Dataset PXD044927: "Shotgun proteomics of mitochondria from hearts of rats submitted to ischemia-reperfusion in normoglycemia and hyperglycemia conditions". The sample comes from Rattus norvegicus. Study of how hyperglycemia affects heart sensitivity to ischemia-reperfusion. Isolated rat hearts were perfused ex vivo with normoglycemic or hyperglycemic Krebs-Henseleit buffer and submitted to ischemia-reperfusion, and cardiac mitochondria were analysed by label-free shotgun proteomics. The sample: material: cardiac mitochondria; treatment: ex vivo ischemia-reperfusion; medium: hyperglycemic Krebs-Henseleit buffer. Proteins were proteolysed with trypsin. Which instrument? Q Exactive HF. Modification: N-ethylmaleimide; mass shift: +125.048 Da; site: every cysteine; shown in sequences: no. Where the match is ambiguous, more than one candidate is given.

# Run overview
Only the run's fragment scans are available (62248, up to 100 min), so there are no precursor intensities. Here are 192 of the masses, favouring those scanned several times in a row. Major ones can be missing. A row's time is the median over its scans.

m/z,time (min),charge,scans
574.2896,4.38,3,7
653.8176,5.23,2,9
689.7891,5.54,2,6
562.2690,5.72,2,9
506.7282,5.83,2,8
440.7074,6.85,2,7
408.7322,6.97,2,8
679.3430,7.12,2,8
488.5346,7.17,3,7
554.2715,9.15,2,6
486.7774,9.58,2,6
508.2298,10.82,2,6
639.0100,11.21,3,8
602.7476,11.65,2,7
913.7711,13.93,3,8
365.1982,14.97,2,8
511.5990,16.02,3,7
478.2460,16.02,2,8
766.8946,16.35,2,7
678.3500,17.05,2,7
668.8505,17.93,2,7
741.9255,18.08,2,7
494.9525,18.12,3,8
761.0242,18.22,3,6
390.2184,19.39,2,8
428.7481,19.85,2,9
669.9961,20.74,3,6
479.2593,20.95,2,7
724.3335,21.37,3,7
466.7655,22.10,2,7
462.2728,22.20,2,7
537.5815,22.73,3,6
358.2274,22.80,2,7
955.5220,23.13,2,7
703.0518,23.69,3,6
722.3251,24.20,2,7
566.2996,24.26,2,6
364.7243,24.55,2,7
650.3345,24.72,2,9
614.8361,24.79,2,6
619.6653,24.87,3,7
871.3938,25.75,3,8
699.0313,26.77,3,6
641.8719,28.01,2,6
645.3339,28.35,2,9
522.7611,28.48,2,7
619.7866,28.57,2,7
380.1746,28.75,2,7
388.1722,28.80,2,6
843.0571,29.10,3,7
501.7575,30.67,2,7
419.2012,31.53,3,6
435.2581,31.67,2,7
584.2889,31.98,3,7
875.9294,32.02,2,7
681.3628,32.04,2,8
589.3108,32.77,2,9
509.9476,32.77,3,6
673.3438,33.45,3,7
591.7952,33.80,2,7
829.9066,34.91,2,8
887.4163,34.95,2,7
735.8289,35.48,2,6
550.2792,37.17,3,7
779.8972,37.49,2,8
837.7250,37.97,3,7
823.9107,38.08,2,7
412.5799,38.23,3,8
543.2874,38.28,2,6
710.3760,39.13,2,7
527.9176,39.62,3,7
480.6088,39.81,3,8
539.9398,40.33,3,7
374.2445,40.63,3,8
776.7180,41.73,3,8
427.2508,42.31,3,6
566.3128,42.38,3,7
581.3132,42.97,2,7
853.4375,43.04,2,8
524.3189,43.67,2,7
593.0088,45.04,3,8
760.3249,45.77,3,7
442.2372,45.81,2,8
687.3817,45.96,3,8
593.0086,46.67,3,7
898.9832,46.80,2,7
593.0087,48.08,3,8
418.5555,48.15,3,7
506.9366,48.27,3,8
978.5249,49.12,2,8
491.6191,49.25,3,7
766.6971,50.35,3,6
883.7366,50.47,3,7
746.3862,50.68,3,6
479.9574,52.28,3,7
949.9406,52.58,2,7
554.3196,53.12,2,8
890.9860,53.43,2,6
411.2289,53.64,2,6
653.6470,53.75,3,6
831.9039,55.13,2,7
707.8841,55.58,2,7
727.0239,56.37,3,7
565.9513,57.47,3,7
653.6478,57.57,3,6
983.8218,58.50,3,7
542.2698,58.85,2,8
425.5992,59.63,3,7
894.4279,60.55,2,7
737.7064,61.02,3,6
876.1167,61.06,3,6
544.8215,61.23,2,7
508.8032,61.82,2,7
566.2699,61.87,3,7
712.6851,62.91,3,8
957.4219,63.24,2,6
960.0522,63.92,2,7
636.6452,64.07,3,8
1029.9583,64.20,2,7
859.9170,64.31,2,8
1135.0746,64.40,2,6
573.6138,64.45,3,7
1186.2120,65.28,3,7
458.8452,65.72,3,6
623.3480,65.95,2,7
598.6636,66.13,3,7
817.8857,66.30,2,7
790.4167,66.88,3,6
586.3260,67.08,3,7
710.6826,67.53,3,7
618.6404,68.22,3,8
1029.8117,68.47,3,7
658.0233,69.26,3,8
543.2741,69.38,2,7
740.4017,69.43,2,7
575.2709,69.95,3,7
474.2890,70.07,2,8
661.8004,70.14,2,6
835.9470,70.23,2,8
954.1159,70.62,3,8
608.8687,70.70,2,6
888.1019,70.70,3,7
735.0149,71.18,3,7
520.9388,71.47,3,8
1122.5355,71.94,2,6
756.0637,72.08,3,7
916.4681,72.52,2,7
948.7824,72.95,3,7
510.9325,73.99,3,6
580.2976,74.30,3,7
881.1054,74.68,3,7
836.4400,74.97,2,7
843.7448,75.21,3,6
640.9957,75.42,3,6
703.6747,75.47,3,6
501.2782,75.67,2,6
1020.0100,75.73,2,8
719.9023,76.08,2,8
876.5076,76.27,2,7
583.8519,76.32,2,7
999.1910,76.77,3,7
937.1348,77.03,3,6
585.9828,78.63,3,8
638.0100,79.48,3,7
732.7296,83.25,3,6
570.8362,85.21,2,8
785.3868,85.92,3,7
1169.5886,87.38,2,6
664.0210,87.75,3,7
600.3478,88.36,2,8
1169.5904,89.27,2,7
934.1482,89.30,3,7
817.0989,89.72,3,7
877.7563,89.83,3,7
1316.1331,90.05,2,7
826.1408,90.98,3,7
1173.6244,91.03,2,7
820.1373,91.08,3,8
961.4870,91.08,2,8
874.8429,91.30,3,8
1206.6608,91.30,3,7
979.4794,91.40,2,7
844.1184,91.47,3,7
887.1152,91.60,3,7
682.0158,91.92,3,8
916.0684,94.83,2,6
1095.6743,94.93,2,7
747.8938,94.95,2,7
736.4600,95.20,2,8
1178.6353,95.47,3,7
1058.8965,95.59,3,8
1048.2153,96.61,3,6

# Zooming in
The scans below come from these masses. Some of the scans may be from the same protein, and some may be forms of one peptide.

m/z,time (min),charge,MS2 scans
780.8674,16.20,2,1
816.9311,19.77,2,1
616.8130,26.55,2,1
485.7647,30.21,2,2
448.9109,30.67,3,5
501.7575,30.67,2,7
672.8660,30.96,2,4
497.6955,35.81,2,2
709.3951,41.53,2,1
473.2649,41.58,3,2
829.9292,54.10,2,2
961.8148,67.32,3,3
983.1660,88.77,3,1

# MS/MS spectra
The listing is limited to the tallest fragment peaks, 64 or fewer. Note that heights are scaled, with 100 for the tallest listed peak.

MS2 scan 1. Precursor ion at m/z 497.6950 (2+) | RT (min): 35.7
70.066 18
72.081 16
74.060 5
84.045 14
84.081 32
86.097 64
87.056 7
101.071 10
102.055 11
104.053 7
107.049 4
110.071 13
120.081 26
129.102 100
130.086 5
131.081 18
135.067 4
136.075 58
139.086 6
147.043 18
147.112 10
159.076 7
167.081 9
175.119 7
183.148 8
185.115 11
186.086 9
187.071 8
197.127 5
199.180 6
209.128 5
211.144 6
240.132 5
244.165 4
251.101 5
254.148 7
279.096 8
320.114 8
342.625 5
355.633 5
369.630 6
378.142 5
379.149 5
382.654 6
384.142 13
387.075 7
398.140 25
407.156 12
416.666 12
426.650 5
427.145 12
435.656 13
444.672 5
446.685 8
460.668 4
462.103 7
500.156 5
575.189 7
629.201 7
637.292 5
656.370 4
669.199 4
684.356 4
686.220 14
Matched peaks: none
First choice: unknown

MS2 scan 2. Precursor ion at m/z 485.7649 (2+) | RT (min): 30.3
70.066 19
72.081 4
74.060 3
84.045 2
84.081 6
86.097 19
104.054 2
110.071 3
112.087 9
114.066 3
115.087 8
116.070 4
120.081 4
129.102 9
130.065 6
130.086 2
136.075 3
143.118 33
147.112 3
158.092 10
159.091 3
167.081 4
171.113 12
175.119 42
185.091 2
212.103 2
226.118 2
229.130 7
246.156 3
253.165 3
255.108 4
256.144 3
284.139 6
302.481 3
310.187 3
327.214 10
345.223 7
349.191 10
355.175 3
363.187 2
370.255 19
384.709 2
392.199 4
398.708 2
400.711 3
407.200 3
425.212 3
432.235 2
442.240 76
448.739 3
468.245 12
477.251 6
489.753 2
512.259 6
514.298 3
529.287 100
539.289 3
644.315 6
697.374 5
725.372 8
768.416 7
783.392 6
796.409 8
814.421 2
Matched peaks: 529.287 = y4; 442.240 = b4; 175.119 = y1; 143.118 = a2; 70.066 = imm. P; 86.097 = imm. L/I; 171.113 = b2; 158.092 = y1-NH3; 327.214 = b3; 112.087 = imm. R-NH3; 796.409 = b7; 725.372 = b6; 229.130 = y2-NH3; 768.416 = a7; 477.251 = precursor-NH3++; 783.392 = y6-NH3; 644.315 = y5; 284.139 = PW internal; 512.259 = y4-NH3; 697.374 = a6; 392.199 = y6-NH3++; 246.156 = y2; 539.289 = b5; 425.212 = b4-NH3; 159.091 = imm. W; 448.739 = y7-NH3++; 256.144 = PW-CO internal; 310.187 = b3-NH3; 355.175 = PWA internal; 400.711 = y6++; 432.235 = y3; 363.187 = b6++; 398.708 = b7++
First choice: GLRDPWAR
Probability: 0.99

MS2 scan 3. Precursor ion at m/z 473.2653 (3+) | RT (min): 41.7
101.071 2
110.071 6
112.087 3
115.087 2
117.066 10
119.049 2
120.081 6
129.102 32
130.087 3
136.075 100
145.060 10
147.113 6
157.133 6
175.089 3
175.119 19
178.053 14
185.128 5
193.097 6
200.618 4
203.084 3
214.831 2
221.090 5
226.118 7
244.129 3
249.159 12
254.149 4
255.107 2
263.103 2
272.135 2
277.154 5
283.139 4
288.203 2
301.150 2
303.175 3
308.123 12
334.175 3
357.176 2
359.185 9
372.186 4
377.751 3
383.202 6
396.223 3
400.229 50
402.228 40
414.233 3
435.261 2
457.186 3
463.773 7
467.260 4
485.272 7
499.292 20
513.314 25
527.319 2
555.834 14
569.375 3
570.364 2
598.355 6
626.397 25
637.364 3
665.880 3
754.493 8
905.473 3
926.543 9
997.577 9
Matched peaks: 136.075 = imm. Y; 400.229 = y3; 626.397 = y5; 513.314 = y4; 499.292 = y9++; 175.119 = y1; 555.834 = y10++; 308.123 = b3; 249.159 = YL-CO internal; 145.060 = b2; 117.066 = a2; 926.543 = y8; 997.577 = y9; 754.493 = y6; 226.118 = PQ internal; 463.773 = y8++; 157.133 = LA-CO internal; 383.202 = y3-NH3; 193.097 = GY-CO internal; 185.128 = LA internal; 221.090 = GY internal; 277.154 = YL internal; 372.186 = AGDK internal; 200.618 = y3++; 467.260 = precursor-H2O+++; 377.751 = y6++; 334.175 = GYL internal; 665.880 = y12++; 244.129 = DK internal; 905.473 = b9; 414.233 = GDKL internal; 112.087 = imm. R-NH3; 637.364 = y11++; 303.175 = y2; 301.150 = GDK internal; 357.176 = LAGD internal; 101.071 = imm. Q; 435.261 = y7++
First choice: SGYLAGDKLLPQR
Probability: 0.99

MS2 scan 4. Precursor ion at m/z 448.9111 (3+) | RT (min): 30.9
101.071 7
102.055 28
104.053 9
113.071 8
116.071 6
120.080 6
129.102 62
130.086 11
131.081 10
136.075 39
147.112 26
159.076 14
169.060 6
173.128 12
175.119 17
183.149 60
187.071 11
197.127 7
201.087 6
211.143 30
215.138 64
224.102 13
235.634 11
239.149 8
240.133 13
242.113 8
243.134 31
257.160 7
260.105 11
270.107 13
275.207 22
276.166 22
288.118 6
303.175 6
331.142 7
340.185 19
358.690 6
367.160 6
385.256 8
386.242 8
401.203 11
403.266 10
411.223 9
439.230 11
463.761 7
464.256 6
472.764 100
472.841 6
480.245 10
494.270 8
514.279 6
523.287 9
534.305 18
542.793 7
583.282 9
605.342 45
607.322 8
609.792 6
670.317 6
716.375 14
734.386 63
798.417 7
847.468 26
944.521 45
Matched peaks: 472.764 = y8++; 215.138 = a2; 734.386 = y6; 129.102 = y1-H2O; 183.149 = PL-CO internal; 944.521 = y8; 605.342 = y5; 243.134 = b2; 211.143 = PL internal; 102.055 = imm. E; 147.112 = y1; 847.468 = y7; 275.207 = y2; 340.185 = PLE internal; 534.305 = y4; 716.375 = y6-H2O; 159.076 = GT internal; 270.107 = EGT-H2O internal; 130.086 = y1-NH3; 187.071 = EG internal; 260.105 = MQ internal; 401.203 = b4; 131.081 = GT-CO internal; 480.245 = b5-H2O; 403.266 = y3; 523.287 = y9++; 104.053 = imm. M; 411.223 = PLEA internal; 386.242 = y3-NH3; 385.256 = y3-H2O; 257.160 = QK internal; 463.761 = y8-H2O++; 542.793 = y10-H2O++; 331.142 = AMQ internal; 101.071 = imm. Q; 464.256 = y8-NH3++; 358.690 = y6-H2O++; 514.279 = y9-H2O++; 201.087 = EA internal; 288.118 = EGT internal; 169.060 = EG-H2O internal; 670.317 = PLEAMQ internal; 303.175 = y5++
First choice: IEGTPLEAMQKK
Probability: 0.99

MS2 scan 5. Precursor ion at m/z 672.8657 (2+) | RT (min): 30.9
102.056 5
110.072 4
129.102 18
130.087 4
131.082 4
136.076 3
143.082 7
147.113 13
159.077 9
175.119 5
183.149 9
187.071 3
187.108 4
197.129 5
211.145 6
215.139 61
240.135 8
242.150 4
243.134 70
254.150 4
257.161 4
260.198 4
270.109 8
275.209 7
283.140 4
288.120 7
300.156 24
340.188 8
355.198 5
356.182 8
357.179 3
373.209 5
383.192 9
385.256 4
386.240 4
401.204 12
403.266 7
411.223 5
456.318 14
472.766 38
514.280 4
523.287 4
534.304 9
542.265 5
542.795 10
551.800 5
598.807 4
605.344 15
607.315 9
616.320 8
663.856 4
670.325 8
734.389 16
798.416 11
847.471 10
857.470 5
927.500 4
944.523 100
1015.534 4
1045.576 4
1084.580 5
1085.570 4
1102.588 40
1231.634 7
The same neutral mass as scan 4, at another charge and at about the same time. Recurring here: scan 4's y3, y4, y5, y6, y7, y8, y8++ and y9++.
Matched peaks: 944.523 = y8; 243.134 = b2; 215.139 = a2; 1102.588 = y10; 472.766 = y8++; 300.156 = b3; 129.102 = y1-H2O; 734.389 = y6; 605.344 = y5; 147.113 = y1; 401.204 = b4; 847.471 = y7; 542.795 = y10-H2O++; 159.077 = GT internal; 383.192 = b4-H2O; 607.315 = y11-H2O++; 183.149 = PL-CO internal; 534.304 = y4; 670.325 = PLEAMQ internal; 340.188 = PLE internal; 270.109 = EGT-H2O internal; 616.320 = y11++; 288.120 = EGT internal; 275.209 = y2; 1231.634 = y11; 403.266 = y3; 211.145 = PL internal; 373.209 = a4; 542.265 = PLEAM internal; 551.800 = y10++; 1084.580 = y10-H2O; 102.056 = imm. E; 411.223 = PLEA internal; 663.856 = precursor-H2O++; 130.087 = y1-NH3; 131.082 = GT-CO internal; 514.280 = y9-H2O++; 927.500 = y8-NH3; 257.161 = QK internal; 1085.570 = y10-NH3; 386.240 = y3-NH3; 385.256 = y3-H2O; 1045.576 = y9; 523.287 = y9++; 187.071 = EG internal
First choice: IEGTPLEAMQKK
Probability: 0.99

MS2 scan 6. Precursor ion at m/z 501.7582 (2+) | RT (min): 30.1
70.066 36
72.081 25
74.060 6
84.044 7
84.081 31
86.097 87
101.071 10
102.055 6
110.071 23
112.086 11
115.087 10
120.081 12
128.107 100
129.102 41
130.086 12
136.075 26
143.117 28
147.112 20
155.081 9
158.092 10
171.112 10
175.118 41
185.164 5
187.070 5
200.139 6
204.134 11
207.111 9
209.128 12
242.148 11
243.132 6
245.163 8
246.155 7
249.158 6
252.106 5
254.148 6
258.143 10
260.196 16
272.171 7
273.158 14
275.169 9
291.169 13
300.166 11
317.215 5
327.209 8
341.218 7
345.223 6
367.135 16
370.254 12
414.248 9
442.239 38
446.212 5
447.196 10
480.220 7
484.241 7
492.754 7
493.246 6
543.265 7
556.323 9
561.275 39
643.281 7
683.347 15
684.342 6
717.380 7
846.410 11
Against scan 2, this peptide measures about 31.99 Da heavier. Recurring here: that scan's b2, b3, b4, y1 and y2. Shifted by that mass: scan 2's y4 to 561.275.
Matched peaks: 86.097 = imm. L/I; 175.118 = y1; 561.275 = y4; 442.239 = b4; 70.066 = imm. P; 143.117 = a2; 112.086 = imm. R-NH3; 158.092 = y1-NH3; 447.196 = y3-NH3; 171.112 = b2; 327.209 = b3; 543.265 = y4-H2O; 492.754 = precursor-H2O++; 246.155 = y2; 493.246 = precursor-NH3++; 446.212 = y3-H2O
First choice: GLRDPW[Dioxidation]AR
Probability: 0.90

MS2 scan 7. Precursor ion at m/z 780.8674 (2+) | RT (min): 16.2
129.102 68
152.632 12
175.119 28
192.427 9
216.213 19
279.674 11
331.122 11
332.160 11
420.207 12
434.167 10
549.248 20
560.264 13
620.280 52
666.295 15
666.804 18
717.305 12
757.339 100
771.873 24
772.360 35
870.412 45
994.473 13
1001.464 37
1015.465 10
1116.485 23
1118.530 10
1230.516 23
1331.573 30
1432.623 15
Matched peaks: 757.339 = y6; 620.280 = y5; 870.412 = y7; 1001.464 = y8; 772.360 = precursor-NH3++; 1331.573 = y11; 175.119 = y1; 771.873 = precursor-H2O++; 1230.516 = y10; 1116.485 = y9; 549.248 = y4; 1432.623 = y12; 666.295 = y11++; 994.473 = b9-H2O; 560.264 = b5; 420.207 = y3; 331.122 = TND internal
First choice: KTTNDMIHAENMR
Probability: 0.99

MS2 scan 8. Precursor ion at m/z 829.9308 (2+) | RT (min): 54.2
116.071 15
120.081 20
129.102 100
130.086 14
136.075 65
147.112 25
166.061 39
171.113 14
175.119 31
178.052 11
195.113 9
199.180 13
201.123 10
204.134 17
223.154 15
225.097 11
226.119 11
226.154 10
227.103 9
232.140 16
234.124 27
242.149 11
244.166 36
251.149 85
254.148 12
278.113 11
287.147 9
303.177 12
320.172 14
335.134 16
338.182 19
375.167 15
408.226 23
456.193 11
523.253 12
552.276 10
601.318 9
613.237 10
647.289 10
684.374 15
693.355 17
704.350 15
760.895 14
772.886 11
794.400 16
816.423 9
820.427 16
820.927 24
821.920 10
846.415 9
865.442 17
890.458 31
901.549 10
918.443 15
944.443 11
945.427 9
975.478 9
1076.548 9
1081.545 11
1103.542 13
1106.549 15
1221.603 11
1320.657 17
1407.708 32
Matched peaks: 129.102 = y1-H2O; 251.149 = b2; 1407.708 = y14; 147.112 = y1; 820.927 = precursor-NH3++; 408.226 = y4; 120.081 = imm. F; 338.182 = b3; 204.134 = y2; 693.355 = y7; 865.442 = y9; 1320.657 = y13; 794.400 = y8; 820.427 = precursor-H2O++; 223.154 = a2; 704.350 = y14++; 320.172 = b3-H2O; 130.086 = y1-NH3; 523.253 = y5; 1221.603 = y12; 772.886 = y15++; 552.276 = b5; 975.478 = y10-H2O
First choice: IHSVDLQATGLDGFGK with an M+1 precursor
Probability: 0.90

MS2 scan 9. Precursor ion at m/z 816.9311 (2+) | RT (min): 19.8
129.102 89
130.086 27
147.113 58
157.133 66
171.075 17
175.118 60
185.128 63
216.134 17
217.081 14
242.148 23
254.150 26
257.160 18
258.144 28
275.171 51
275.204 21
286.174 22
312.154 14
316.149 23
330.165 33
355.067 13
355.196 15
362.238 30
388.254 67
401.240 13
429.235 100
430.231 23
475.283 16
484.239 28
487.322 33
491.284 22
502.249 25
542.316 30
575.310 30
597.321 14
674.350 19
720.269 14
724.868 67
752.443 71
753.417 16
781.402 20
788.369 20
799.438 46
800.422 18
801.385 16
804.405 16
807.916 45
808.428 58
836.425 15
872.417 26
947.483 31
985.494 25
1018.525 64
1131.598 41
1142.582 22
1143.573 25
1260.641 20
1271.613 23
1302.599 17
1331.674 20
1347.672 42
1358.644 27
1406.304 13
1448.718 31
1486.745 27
Matched peaks: 129.102 = y1-H2O; 724.868 = y13++; 157.133 = a2; 1018.525 = y9; 185.128 = b2; 147.113 = y1; 808.428 = precursor-NH3++; 807.916 = precursor-H2O++; 1347.672 = y12; 1131.598 = y10; 330.165 = SEL internal; 947.483 = y8; 1448.718 = y13; 362.238 = y3; 484.239 = b5-H2O; 1486.745 = b14; 130.086 = y1-NH3; 1358.644 = b13; 502.249 = b5; 1271.613 = b12; 286.174 = b3; 1142.582 = b11; 491.284 = y4; 275.204 = y2; 1260.641 = y11; 781.402 = y14++; 674.350 = y12++; 800.422 = b8; 216.134 = SK internal; 355.196 = b4-H2O; 312.154 = SEL-H2O internal; 597.321 = b6-H2O; 217.081 = SE internal
First choice: ALTSELANARDESKK
Probability: 0.99

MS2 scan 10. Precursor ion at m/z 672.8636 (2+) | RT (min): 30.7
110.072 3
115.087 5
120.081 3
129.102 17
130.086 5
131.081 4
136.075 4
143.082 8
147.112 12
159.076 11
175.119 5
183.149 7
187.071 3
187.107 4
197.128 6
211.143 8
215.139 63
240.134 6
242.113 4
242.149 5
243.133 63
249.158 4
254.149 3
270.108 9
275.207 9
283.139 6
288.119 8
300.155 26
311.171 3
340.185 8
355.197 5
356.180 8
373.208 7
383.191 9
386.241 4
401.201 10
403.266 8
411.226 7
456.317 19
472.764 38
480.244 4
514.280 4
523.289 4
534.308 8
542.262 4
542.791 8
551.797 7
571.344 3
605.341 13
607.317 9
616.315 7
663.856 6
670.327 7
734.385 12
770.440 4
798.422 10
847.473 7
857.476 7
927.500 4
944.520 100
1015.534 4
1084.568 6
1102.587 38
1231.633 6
Same neutral mass as scan 4, in a different charge state and at about the same time. Shared peaks include that scan's y3, y4, y5, y6, y7, y8, y8++ and y9++.
Matched peaks: 944.520 = y8; 215.139 = a2; 243.133 = b2; 472.764 = y8++; 1102.587 = y10; 300.155 = b3; 129.102 = y1-H2O; 605.341 = y5; 734.385 = y6; 147.112 = y1; 159.076 = GT internal; 401.201 = b4; 270.108 = EGT-H2O internal; 607.317 = y11-H2O++; 275.207 = y2; 383.191 = b4-H2O; 534.308 = y4; 288.119 = EGT internal; 211.143 = PL internal; 542.791 = y10-H2O++; 340.185 = PLE internal; 403.266 = y3; 847.473 = y7; 616.315 = y11++; 183.149 = PL-CO internal; 411.226 = PLEA internal; 373.208 = a4; 551.797 = y10++; 663.856 = precursor-H2O++; 1084.568 = y10-H2O; 1231.633 = y11; 130.086 = y1-NH3; 131.081 = GT-CO internal; 542.262 = PLEAM internal; 514.280 = y9-H2O++; 523.289 = y9++; 927.500 = y8-NH3; 480.244 = b5-H2O; 386.241 = y3-NH3; 187.071 = EG internal
First choice: IEGTPLEAMQKK
Probability: 0.99

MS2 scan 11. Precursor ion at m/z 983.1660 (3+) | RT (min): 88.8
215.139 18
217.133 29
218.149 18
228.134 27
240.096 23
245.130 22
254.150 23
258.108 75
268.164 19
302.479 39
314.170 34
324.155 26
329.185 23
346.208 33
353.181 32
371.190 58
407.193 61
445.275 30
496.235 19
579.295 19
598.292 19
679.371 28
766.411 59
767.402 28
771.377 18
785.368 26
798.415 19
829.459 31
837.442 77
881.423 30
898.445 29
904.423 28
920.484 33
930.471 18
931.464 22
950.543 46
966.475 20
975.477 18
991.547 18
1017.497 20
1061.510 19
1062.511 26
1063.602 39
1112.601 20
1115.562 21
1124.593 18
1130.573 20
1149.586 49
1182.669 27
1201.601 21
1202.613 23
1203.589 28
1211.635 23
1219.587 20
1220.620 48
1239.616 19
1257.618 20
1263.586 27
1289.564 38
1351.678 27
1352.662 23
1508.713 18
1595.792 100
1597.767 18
Matched peaks: 837.442 = y8; 766.411 = y7; 950.543 = y9; 1063.602 = y10; 1289.564 = b10; 314.170 = b3; 346.208 = y3; 829.459 = y16++; 445.275 = y4; 881.423 = b8-NH3; 898.445 = b8; 679.371 = y6; 1203.589 = y21++; 785.368 = b7; 1062.511 = b9 isotope; 324.155 = PPE internal; 329.185 = y3-NH3; 1061.510 = b9; 496.235 = PPETA internal; 218.149 = y2
First choice: EAILNDEIYCPPETAVLLASYAVQAK with an M+1 precursor
Probability: 0.99

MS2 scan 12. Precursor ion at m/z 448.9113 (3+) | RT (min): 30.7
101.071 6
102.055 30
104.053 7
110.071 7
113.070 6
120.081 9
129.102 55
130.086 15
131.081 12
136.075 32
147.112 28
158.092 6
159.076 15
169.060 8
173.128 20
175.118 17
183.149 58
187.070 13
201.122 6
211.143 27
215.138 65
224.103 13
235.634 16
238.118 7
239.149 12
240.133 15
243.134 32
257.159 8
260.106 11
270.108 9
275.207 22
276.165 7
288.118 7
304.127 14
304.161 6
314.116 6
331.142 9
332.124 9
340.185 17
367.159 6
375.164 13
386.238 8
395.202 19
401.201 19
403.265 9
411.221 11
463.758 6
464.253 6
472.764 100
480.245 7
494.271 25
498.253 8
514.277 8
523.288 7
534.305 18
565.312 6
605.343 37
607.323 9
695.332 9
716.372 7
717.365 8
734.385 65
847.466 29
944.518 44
The same neutral mass as scan 10, at another charge and at about the same time. The peaks in common include scan 10's y3, y4, y5, y6, y7, y8, y8++ and y9++.
Matched peaks: 472.764 = y8++; 734.385 = y6; 215.138 = a2; 183.149 = PL-CO internal; 129.102 = y1-H2O; 944.518 = y8; 605.343 = y5; 243.134 = b2; 102.055 = imm. E; 847.466 = y7; 147.112 = y1; 211.143 = PL internal; 275.207 = y2; 401.201 = b4; 534.305 = y4; 340.185 = PLE internal; 130.086 = y1-NH3; 159.076 = GT internal; 187.070 = EG internal; 131.081 = GT-CO internal; 411.221 = PLEA internal; 260.106 = MQ internal; 270.108 = EGT-H2O internal; 403.265 = y3; 331.142 = AMQ internal; 332.124 = EAM internal; 514.277 = y9-H2O++; 169.060 = EG-H2O internal; 257.159 = QK internal; 498.253 = b5; 386.238 = y3-NH3; 523.288 = y9++; 480.245 = b5-H2O; 104.053 = imm. M; 288.118 = EGT internal; 716.372 = y6-H2O; 463.758 = y8-H2O++; 464.253 = y8-NH3++; 101.071 = imm. Q; 314.116 = EAM-H2O internal
First choice: IEGTPLEAMQKK
Probability: 0.99

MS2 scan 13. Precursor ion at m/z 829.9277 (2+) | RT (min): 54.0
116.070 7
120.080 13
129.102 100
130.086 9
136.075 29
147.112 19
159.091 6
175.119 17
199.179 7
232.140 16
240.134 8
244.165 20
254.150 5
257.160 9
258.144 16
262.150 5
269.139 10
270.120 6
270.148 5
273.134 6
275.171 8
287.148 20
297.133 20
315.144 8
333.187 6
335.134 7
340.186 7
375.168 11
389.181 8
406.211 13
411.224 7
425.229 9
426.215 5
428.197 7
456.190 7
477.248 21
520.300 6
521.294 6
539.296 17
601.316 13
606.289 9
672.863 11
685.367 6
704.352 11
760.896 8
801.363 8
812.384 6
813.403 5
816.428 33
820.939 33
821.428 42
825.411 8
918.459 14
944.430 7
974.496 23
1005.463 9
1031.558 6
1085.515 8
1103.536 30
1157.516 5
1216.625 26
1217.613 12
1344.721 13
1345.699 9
Matched peaks: 129.102 = y1-H2O; 821.428 = precursor-NH3++; 816.428 = y7; 1103.536 = y10; 1216.625 = y11; 974.496 = y9; 477.248 = y4; 297.133 = b2-H2O; 287.148 = a2; 147.112 = y1; 539.296 = b4-NH3; 258.144 = y2-NH3; 1344.721 = y12; 406.211 = y3; 672.863 = y12++; 130.086 = y1-NH3; 606.289 = y5; 425.229 = b3-H2O; 257.160 = y2-H2O; 315.144 = b2; 275.171 = y2; 389.181 = y3-NH3; 1085.515 = y10-H2O; 411.224 = PLEA internal; 340.186 = PLE internal; 159.091 = imm. W; 685.367 = b5; 426.215 = b3-NH3
First choice: QWKIEGTPLEAMQK
Probability: 0.90

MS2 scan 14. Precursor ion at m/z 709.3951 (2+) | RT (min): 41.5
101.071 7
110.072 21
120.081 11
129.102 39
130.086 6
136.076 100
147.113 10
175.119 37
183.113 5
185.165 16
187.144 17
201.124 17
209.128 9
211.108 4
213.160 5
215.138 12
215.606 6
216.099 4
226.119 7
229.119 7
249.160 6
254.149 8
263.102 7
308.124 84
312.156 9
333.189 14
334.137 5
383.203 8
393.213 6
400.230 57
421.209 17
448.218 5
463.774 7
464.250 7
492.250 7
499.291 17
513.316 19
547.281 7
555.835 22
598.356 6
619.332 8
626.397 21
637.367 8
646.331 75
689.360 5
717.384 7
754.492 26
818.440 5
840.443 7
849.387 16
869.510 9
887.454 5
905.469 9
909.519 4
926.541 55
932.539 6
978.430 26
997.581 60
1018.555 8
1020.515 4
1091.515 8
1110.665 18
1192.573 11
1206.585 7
The same neutral mass as scan 3, at another charge and at about the same time. Shared peaks include scan 3's y5, y6, y8, y8++, y9, y9++, y10++ and y11++.
Matched peaks: 136.076 = imm. Y; 308.124 = b3; 997.581 = y9; 400.230 = y3; 926.541 = y8; 175.119 = y1; 754.492 = y6; 555.835 = y10++; 626.397 = y5; 513.316 = y4; 1110.665 = y10; 499.291 = y9++; 421.209 = b4; 905.469 = b9; 869.510 = y7; 637.367 = y11++; 383.203 = y3-NH3; 1018.555 = b10; 101.071 = imm. Q; 492.250 = b5; 464.250 = a5; 463.774 = y8++; 226.119 = PQ internal; 393.213 = a4; 887.454 = b9-H2O; 909.519 = y8-NH3
First choice: SGYLAGDKLLPQR
Probability: 0.99

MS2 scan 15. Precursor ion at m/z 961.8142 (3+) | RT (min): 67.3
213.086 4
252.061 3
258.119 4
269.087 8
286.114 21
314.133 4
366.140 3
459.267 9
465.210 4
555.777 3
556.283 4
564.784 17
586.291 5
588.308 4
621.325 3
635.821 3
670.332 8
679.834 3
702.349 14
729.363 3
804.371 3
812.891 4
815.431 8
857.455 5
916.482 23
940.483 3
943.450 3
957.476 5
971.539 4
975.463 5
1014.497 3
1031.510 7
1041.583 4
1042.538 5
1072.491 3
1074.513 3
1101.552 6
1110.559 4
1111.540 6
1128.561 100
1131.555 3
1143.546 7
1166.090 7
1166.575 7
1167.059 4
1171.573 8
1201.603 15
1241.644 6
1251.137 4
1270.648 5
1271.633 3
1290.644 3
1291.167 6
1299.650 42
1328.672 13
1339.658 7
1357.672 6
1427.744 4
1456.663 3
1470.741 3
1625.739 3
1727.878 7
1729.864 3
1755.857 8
Matched peaks: 1128.561 = y10; 1299.650 = y23++; 916.482 = y8; 286.114 = b3; 564.784 = y10++; 1201.603 = y21++; 702.349 = y6; 1328.672 = y12; 459.267 = y4; 1755.857 = b16; 269.087 = b3-NH3; 815.431 = y7; 1031.510 = y9; 1166.090 = y20++; 1241.644 = y11; 1101.552 = y19++; 1111.540 = y10-NH3; 975.463 = b18-H2O++; 314.133 = PDT internal; 258.119 = a3; 213.086 = PD internal; 1251.137 = y22++; 465.210 = b5-NH3; 588.308 = y5; 1427.744 = y13; 1110.559 = y10-H2O; 812.891 = b15-H2O++; 366.140 = b4-NH3; 1290.644 = y23-H2O++; 1456.663 = b13; 555.777 = y10-H2O++; 621.325 = y11++; 1625.739 = b15-NH3
First choice: NGNPVAENFRVEEVSLPDTINEGQVR
Probability: 0.99

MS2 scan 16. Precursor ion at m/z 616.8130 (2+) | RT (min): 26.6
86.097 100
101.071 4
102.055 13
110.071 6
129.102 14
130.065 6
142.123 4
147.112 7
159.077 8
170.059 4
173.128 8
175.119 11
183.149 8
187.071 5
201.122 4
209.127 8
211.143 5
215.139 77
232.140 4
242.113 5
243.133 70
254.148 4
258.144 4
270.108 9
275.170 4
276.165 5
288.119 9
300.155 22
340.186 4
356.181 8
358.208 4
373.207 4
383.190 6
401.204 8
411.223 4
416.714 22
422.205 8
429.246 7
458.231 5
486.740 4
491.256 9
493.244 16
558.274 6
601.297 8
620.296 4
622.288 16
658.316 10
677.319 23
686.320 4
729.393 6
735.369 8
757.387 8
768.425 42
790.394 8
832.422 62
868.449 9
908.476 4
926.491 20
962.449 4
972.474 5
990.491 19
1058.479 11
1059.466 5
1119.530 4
Compared with scan 4, this peptide measures about 112.10 Da lighter. Recurring here: scan 4's b2, b4 and y1. Shifted by that mass: that scan's y4 to 422.205 (y3 here), y5 to 493.244 (y4 here), y6 to 622.288 (y5 here), y7 to 735.369 (y6 here), y8 to 832.422 (y7 here).
Matched peaks: 86.097 = imm. L/I; 215.139 = a2; 243.133 = b2; 832.422 = y7; 768.425 = y7-CH4SO; 416.714 = y7++; 300.155 = b3; 926.491 = y9-CH4SO; 990.491 = y9; 493.244 = y4; 622.288 = y5; 129.102 = y1-H2O; 102.055 = imm. E; 270.108 = EGT-H2O internal; 288.119 = EGT internal; 735.369 = y6; 401.204 = b4; 422.205 = y3; 159.077 = GT internal; 183.149 = PL-CO internal; 429.246 = y4-CH4SO; 147.112 = y1; 383.190 = b4-H2O; 187.071 = EG internal; 211.143 = PL internal; 458.231 = y8-H2O++; 972.474 = y9-H2O; 373.207 = a4; 411.223 = PLEA internal; 340.186 = PLE internal; 1119.530 = y10; 486.740 = y9-H2O++; 275.170 = y2; 358.208 = y3-CH4SO; 686.320 = PLEAM[Oxidation]Q internal; 101.071 = imm. Q; 258.144 = y2-NH3
First choice: IEGTPLEAM[Oxidation]QK
Probability: 0.99
Probable second peptide in the scan: LRSEDGVEGDLGETQSR (3+), giving 175.119 = y1; 491.256 = y4; 601.297 = b5; 620.296 = y5; 658.316 = b6; 677.319 = y6; 757.387 = b7; 962.449 = y9; 1058.479 = b10

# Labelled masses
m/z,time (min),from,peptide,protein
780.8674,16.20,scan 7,KTTNDMIHAENMR,Msn
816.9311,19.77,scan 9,ALTSELANARDESKK,Msn
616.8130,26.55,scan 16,IEGTPLEAM[Oxidation]QK,Ndufb3
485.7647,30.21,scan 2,GLRDPWAR,Ndufb3
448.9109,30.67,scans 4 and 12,IEGTPLEAMQKK,Ndufb3
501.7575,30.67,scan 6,GLRDPW[Dioxidation]AR,Ndufb3
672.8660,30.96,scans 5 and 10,IEGTPLEAMQKK,Ndufb3
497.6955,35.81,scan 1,unknown,-
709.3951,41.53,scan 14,SGYLAGDKLLPQR,Msn
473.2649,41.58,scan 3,SGYLAGDKLLPQR,Msn
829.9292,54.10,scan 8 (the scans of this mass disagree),IHSVDLQATGLDGFGK with an M+1 precursor,-
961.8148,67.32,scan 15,NGNPVAENFRVEEVSLPDTINEGQVR,Ptgr2
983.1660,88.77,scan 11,EAILNDEIYCPPETAVLLASYAVQAK with an M+1 precursor,a variant or close relative of Msn

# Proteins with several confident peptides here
- Scans 2, 4, 5, 6, 10, 12, 13 and 16: 4 peptides of NADH dehydrogenase [ubiquinone] 1 beta subcomplex subunit 3 (Ndufb3, A0A8I5Y9A4). These scans cover residues 31-45 and 50-57 of its 107 residues.
- Scans 3, 7, 9, 11 and 14: 4 peptides of Moesin (Msn, O35763) or of its close relatives.